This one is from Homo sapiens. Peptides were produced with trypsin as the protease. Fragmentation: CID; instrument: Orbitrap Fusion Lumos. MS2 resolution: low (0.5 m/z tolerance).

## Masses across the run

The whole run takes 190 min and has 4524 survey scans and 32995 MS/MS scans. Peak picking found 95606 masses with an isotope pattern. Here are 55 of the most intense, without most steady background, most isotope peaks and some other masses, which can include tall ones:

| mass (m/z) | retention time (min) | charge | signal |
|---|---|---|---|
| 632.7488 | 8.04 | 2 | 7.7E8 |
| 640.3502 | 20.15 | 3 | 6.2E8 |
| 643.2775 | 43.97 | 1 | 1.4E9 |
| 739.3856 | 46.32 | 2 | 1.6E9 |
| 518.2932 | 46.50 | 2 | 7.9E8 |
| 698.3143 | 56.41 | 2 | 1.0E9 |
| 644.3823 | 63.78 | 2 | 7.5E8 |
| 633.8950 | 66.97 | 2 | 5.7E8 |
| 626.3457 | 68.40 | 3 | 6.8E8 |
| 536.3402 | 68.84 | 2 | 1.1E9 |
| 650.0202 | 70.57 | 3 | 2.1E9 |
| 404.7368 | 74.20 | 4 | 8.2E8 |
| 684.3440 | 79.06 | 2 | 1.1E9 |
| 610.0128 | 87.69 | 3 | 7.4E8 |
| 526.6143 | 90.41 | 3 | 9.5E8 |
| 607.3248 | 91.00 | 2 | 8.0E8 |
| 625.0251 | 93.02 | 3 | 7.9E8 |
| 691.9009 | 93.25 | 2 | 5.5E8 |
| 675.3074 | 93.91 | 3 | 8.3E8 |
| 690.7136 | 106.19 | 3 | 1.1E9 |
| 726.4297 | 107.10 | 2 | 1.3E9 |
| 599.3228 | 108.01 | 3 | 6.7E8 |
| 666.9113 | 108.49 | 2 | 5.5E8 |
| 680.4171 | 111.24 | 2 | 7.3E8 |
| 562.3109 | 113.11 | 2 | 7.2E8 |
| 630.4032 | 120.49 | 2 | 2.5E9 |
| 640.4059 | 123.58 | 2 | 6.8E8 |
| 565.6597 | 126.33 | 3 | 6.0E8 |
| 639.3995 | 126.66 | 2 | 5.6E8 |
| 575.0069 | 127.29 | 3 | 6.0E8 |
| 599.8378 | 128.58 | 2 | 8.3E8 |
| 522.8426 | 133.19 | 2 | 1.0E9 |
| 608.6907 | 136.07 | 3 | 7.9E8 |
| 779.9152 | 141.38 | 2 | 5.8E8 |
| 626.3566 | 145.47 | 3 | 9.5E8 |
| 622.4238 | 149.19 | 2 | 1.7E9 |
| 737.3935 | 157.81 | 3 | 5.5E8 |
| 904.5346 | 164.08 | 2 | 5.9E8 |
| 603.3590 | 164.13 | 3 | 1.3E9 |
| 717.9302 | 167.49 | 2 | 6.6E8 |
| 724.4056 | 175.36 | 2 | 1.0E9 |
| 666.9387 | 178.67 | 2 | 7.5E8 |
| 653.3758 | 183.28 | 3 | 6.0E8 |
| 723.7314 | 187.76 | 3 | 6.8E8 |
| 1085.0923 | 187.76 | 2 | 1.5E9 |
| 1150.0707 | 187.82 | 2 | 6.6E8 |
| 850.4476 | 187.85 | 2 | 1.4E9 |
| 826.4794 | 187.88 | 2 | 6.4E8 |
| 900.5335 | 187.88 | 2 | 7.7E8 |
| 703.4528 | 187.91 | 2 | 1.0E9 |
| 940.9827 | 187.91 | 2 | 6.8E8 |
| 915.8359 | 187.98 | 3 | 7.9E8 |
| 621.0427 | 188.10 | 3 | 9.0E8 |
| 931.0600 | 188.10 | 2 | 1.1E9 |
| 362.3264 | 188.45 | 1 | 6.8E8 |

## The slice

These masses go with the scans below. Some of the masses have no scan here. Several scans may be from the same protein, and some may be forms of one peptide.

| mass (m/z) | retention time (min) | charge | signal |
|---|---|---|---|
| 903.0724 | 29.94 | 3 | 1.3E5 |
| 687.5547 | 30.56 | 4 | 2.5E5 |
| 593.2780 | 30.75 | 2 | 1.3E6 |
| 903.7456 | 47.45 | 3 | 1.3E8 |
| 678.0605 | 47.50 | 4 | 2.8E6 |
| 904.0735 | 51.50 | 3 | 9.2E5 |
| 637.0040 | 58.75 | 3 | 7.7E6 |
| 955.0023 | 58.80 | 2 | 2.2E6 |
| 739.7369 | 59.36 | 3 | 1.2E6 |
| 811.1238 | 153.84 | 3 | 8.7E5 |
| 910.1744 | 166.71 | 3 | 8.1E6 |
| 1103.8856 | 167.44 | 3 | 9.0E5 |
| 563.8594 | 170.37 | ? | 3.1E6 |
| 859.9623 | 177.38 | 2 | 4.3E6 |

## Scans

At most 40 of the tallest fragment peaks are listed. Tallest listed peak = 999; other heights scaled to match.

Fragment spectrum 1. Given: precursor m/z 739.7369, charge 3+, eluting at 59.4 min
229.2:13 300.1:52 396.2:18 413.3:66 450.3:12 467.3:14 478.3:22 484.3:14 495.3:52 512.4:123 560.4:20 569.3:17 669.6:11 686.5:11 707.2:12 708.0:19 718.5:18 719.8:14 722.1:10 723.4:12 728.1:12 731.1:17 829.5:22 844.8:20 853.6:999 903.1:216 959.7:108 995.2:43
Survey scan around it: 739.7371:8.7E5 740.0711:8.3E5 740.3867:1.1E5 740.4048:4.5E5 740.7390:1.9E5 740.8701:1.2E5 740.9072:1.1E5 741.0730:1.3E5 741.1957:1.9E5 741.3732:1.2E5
Suggested sequence: NNALVPGTIQVNGHGGQPSK(+229.16) - 90%
Labelled peaks: y15++ 853.6; y16++ 903.1; y17++ 959.7; y18++ 995.2; b2 229.2; b3 300.1; b4 413.3; b5 512.4; b17++ 829.5; b5-NH3 495.3

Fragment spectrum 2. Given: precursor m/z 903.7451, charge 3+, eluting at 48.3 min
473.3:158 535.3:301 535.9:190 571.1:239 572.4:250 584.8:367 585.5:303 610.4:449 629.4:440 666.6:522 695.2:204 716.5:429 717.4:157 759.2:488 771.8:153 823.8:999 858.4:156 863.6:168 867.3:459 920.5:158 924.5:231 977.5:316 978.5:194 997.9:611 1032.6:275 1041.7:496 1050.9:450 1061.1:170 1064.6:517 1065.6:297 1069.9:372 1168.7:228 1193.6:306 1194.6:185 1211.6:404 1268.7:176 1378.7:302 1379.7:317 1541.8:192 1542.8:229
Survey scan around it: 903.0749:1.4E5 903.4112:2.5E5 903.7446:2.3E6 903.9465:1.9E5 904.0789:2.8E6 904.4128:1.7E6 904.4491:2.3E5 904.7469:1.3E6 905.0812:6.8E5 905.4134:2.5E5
Suggested sequence: (+229.16)-QDHPSSMGVYGQESGGFSGPGENR - 99%
Labelled peaks: y5 572.4; y6 629.4; y7 716.5; y9 920.5; y10 977.5; y11 1064.6; y12 1193.6; y14 1378.7; y15 1541.8; y15++ 771.8; y21++ 1050.9; b2 473.3; b3 610.4; b8++ 535.3; b9 1168.7; b9++ 584.8; b10++ 666.6; b11++ 695.2; b12++ 759.2; b13++ 823.8; b14++ 867.3; b17++ 997.9; b19++ 1069.9; y8 or b6-H2O 863.6; y7 isotope 717.4; y10 isotope 978.5; y11 isotope 1065.6; y12 isotope 1194.6; y14 isotope 1379.7; y15 isotope 1542.8

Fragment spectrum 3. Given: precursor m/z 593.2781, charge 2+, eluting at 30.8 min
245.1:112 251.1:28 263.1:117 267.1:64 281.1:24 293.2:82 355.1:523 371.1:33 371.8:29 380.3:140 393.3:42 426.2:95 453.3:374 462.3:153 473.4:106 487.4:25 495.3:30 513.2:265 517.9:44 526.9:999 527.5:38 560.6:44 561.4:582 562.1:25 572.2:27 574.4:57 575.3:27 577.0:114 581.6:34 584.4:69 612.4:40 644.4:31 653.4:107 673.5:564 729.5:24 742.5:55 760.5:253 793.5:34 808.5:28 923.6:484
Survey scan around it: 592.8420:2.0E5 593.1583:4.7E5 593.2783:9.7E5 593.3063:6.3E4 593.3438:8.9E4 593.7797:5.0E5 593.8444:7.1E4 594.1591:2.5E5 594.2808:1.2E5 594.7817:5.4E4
Suggested sequence: (+229.16)-GDATVSYED - 99%
Labelled peaks: y2 263.1; y3 426.2; y4 513.2; y5 612.4; b3 473.4; b4 574.4; b5 673.5; b6 760.5; b7 923.6; y2-H2O 245.1; y4-H2O 495.3; b6-H2O 742.5; p-H2O++ 584.4; b4 isotope 575.3

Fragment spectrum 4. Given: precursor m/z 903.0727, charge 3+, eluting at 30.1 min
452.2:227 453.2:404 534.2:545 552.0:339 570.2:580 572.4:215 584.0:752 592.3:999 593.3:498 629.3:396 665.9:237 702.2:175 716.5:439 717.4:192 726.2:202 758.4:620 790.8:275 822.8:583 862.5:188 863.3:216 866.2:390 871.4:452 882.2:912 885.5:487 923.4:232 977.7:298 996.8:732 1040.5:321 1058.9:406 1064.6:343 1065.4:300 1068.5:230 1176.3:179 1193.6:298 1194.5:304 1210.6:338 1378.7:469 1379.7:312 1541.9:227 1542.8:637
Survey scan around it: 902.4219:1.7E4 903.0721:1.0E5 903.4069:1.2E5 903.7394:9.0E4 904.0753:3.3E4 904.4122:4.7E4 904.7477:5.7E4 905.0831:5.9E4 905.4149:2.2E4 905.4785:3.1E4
Suggested sequence: (+229.16)-QD(-18.01)HPSSM(+15.99)GVYGQESGGFSGPGENR - 30%
Labelled peaks: y5 572.4; y6 629.3; y7 716.5; y10 977.7; y11 1064.6; y12 1193.6; y14 1378.7; y15 1541.9; y21++ 1058.9; b3 592.3; b8++ 534.2; b9++ 584.0; b13++ 822.8; b14++ 866.2; b17++ 996.8; b19++ 1068.5; b15-H2O++ 885.5; y8 or b6 863.3; b3 isotope 593.3; y7 isotope 717.4; y14 isotope 1379.7

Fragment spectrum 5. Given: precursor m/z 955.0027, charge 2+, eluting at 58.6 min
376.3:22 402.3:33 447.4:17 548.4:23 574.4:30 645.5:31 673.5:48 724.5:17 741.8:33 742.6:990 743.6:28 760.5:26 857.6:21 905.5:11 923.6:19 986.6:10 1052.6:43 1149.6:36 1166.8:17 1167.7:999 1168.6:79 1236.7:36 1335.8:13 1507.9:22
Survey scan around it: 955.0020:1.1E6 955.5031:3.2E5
Relative to scan 3, this peptide measures about 723.45 Da heavier. Shared peaks include that scan's b4, b5, b6 and b7. Shifted by that mass: scan 3's y4 to 1236.7 (y9 here), y5 to 1335.8 (y10 here).
Suggested sequence: (+229.16)-GDATVSYEDPPTAK(+229.16) - 99%
Labelled peaks: y1 376.3; y2 447.4; y3 548.4; y5 742.6; y6 857.6; y9 1236.7; y10 1335.8; y12 1507.9; b2 402.3; b4 574.4; b5 673.5; b6 760.5; b7 923.6; b8 1052.6; b9 1167.7; y5-H2O 724.5; b7-H2O 905.5; y5 isotope 743.6; b9 isotope 1168.6

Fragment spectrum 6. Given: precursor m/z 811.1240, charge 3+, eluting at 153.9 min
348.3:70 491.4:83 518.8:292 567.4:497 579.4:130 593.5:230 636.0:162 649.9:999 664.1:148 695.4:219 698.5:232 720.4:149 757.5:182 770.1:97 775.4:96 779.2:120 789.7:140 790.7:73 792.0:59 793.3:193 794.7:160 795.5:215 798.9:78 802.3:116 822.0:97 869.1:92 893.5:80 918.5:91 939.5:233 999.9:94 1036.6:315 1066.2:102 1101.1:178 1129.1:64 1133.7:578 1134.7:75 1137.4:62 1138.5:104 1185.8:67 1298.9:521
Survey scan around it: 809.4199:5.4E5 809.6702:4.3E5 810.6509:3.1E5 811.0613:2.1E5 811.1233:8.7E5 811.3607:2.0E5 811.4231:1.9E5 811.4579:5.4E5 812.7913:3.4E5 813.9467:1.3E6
Suggested sequence: (+229.16)-APK(+229.16)PEGFLPPPFPPPGGDR - 99%
Labelled peaks: y7 695.4; y7++ 348.3; y9 939.5; y10 1036.6; y10++ 518.8; y11 1133.7; y11++ 567.4; y18++ 1066.2; b5++ 491.4; b7 1185.8; b7++ 593.5; b8 1298.9; b8++ 649.9; b9++ 698.5; b11++ 795.5; b12++ 869.1; b18++ 1129.1; y11 isotope 1134.7

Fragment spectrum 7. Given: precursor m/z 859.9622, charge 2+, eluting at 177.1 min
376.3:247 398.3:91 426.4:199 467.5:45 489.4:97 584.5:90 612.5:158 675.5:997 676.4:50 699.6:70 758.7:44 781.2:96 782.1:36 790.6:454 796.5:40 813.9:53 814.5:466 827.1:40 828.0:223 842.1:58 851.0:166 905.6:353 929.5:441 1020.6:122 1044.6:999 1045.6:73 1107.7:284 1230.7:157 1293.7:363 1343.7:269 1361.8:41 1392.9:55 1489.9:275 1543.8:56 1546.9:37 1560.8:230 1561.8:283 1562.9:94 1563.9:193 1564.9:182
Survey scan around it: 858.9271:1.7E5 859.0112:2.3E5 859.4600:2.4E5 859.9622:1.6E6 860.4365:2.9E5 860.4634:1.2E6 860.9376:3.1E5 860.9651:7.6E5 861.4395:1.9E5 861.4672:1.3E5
Suggested sequence: (+229.16)-PVWSDDDWLK(+229.16) - 99%
Labelled peaks: y1 376.3; y2 489.4; y3 675.5; y4 790.6; y5 905.6; y6 1020.6; y7 1107.7; y8 1293.7; y9 1392.9; b2 426.4; b3 612.5; b4 699.6; b5 814.5; b6 929.5; b7 1044.6; b8 1230.7; b9 1343.7; b5-H2O 796.5; a2 398.3; a3 584.5; p-H2O++ 851.0; y3 isotope 676.4; b7 isotope 1045.6

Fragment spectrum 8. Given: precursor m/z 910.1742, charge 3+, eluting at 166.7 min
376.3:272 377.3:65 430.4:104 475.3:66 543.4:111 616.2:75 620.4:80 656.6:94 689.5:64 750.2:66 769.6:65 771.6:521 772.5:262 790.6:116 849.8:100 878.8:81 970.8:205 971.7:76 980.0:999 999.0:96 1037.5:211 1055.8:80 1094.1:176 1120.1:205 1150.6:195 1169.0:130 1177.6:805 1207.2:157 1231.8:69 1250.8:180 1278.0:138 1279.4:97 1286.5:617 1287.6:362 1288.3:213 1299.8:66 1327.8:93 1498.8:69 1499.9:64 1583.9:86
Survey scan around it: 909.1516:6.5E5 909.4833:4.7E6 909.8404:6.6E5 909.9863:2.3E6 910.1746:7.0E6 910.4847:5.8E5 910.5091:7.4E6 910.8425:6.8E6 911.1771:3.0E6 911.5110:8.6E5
Suggested sequence: (+229.16)-SILLDMATRPAGQNLQGIEDK(+229.16) - 99%
Labelled peaks: y1 376.3; y3 620.4; y5 790.6; y12 1498.8; y12++ 750.2; y14++ 878.8; y16++ 980.0; y17++ 1037.5; y18++ 1094.1; y19++ 1150.6; b2 430.4; b3 543.4; b4 656.6; b5 771.6; b9++ 616.2; b10 1327.8; b13 1583.9; b14++ 849.8; b17++ 999.0; b20++ 1177.6; y1 isotope 377.3; y12 isotope 1499.9

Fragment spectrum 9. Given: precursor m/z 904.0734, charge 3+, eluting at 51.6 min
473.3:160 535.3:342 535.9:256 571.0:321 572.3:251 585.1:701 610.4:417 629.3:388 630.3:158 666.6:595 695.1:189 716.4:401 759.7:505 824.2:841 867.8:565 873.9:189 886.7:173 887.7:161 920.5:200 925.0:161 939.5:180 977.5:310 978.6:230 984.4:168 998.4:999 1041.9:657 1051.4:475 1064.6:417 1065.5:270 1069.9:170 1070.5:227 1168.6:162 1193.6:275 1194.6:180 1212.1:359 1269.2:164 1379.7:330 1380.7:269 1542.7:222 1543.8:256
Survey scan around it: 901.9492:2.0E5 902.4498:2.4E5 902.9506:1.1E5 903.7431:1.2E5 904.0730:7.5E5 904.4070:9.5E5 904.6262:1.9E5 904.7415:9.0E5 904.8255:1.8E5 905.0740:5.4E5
Against scan 2, this peptide measures about 0.98 Da heavier. Recurring here: that scan's y5, y6, y7, y9, y10, y11, y12 and y21++.
Suggested sequence: (+229.16)-QDHPSSMGVYGQ(+0.98)ESGGFSGPGENR - 90%
Labelled peaks: y5 572.3; y6 629.3; y7 716.4; y9 920.5; y10 977.5; y11 1064.6; y12 1193.6; y14 1379.7; y15 1542.7; y21++ 1051.4; b2 473.3; b3 610.4; b8++ 535.3; b9 1168.6; b9++ 585.1; b10++ 666.6; b11++ 695.1; b12++ 759.7; b13++ 824.2; b14++ 867.8; b17++ 998.4; b18++ 1041.9; b19++ 1069.9; y6 isotope 630.3; y10 isotope 978.6; y11 isotope 1065.5; y12 isotope 1194.6; y14 isotope 1380.7; y15 isotope 1543.8

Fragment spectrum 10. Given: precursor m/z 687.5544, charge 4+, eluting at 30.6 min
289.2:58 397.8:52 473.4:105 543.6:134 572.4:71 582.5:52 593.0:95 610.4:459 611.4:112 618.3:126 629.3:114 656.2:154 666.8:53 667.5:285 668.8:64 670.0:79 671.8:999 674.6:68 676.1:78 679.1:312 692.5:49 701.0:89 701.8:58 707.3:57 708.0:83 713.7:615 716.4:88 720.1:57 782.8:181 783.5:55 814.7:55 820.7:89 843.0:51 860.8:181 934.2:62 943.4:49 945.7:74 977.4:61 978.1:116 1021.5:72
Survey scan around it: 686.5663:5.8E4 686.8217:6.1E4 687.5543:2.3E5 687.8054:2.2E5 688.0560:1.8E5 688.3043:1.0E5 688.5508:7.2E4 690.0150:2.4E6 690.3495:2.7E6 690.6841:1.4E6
Compared with scan 2, this peptide measures about 37.98 Da heavier. Shared peaks include that scan's b2, b3, y5, y6 and y7.
Suggested sequence: (+229.16)-QDHPSSM(+15.99)GVYGQESGGFSGPGENR with a sodium ion in place of a proton (+21.982 Da); the site is not settled - 90%
Labelled peaks: y2 289.2; y5 572.4; y6 629.3; y7 716.4; y13++ 671.8; y14++ 701.0; y15++ 782.8; y17++ 860.8; b2 473.4; b3 610.4; b4 707.3; b5++ 397.8; b8++ 543.6; b9++ 593.0; b10++ 674.6; a3 582.5; b3 isotope 611.4

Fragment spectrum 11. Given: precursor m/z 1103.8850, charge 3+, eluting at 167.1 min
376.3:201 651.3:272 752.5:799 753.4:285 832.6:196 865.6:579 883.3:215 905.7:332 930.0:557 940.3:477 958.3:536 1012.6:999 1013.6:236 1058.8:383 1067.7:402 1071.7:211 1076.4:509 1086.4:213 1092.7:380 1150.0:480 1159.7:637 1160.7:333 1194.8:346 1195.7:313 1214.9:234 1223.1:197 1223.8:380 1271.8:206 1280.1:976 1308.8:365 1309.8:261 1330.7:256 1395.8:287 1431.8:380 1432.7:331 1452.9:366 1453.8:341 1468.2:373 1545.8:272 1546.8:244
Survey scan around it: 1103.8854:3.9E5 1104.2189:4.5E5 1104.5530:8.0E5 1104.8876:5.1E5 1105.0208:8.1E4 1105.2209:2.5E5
Suggested sequence: (+229.16)-HTGPGLLSMANSGPNTNGSQFFLTC(+57.02)DK(+229.16) - 99%
Labelled peaks: y1 376.3; y3 651.3; y4 752.5; y5 865.6; y6 1012.6; y10 1431.8; y11 1545.8; y14++ 930.0; y15++ 958.3; y17++ 1058.8; b7 905.7; b10 1194.8; b11 1308.8; b12 1395.8; b13 1452.9; b15++ 832.6; b16++ 883.3; b17++ 940.3; b20++ 1076.4; b21++ 1150.0; b22++ 1223.1; b23++ 1280.1; b26++ 1468.2; y7 or y19++ 1159.7; y4 isotope 753.4; y6 isotope 1013.6; b10 isotope 1195.7; b11 isotope 1309.8; y10 isotope 1432.7; b13 isotope 1453.8; y11 isotope 1546.8

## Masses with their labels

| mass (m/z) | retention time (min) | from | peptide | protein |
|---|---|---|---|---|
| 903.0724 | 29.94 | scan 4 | (+229.16)-QD(-18.01)HPSSM(+15.99)GVYGQESGGFSGPGENR (only a guess) | EWSR1, if the peptide is right |
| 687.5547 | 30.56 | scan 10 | (+229.16)-QDHPSSM(+15.99)GVYGQESGGFSGPGENR + a sodium ion in place of a proton (+21.982 Da) (site open) | EWSR1 |
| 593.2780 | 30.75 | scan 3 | (+229.16)-GDATVSYED | EWSR1 |
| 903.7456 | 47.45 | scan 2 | (+229.16)-QDHPSSMGVYGQESGGFSGPGENR | EWSR1 |
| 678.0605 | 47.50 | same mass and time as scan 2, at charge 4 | (+229.16)-QDHPSSMGVYGQESGGFSGPGENR | EWSR1 |
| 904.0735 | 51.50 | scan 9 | (+229.16)-QDHPSSMGVYGQ(+0.98)ESGGFSGPGENR | EWSR1 |
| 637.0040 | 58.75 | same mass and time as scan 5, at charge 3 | (+229.16)-GDATVSYEDPPTAK(+229.16) | EWSR1 |
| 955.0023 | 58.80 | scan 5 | (+229.16)-GDATVSYEDPPTAK(+229.16) | EWSR1 |
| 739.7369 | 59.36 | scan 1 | NNALVPGTIQVNGHGGQPSK(+229.16) | PHIP |
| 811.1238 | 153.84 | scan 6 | (+229.16)-APK(+229.16)PEGFLPPPFPPPGGDR | EWSR1 |
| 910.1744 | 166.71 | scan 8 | (+229.16)-SILLDMATRPAGQNLQGIEDK(+229.16) | PHIP |
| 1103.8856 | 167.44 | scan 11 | (+229.16)-HTGPGLLSMANSGPNTNGSQFFLTC(+57.02)DK(+229.16) | PPIE |
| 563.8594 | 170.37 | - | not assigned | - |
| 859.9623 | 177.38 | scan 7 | (+229.16)-PVWSDDDWLK(+229.16) | PPIE |

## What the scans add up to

- Scans 1 and 8: 2 peptides of PH-interacting protein (PHIP, Q8WWQ0). These scans cover residues 401-421 and 1614-1633 of its 1821 residues.
- Scans 2, 3, 5, 6, 9 and 10: 4 peptides of RNA-binding protein EWS (EWSR1, Q01844). These scans cover residues 269-292, 411-424 and 545-563 of its 656 residues. Scan 4 may belong here too.
- Scans 7 and 11: 2 peptides of Peptidyl-prolyl cis-trans isomerase E (PPIE, Q9UNP9). These scans cover residues 94-103 and 228-254 of its 301 residues.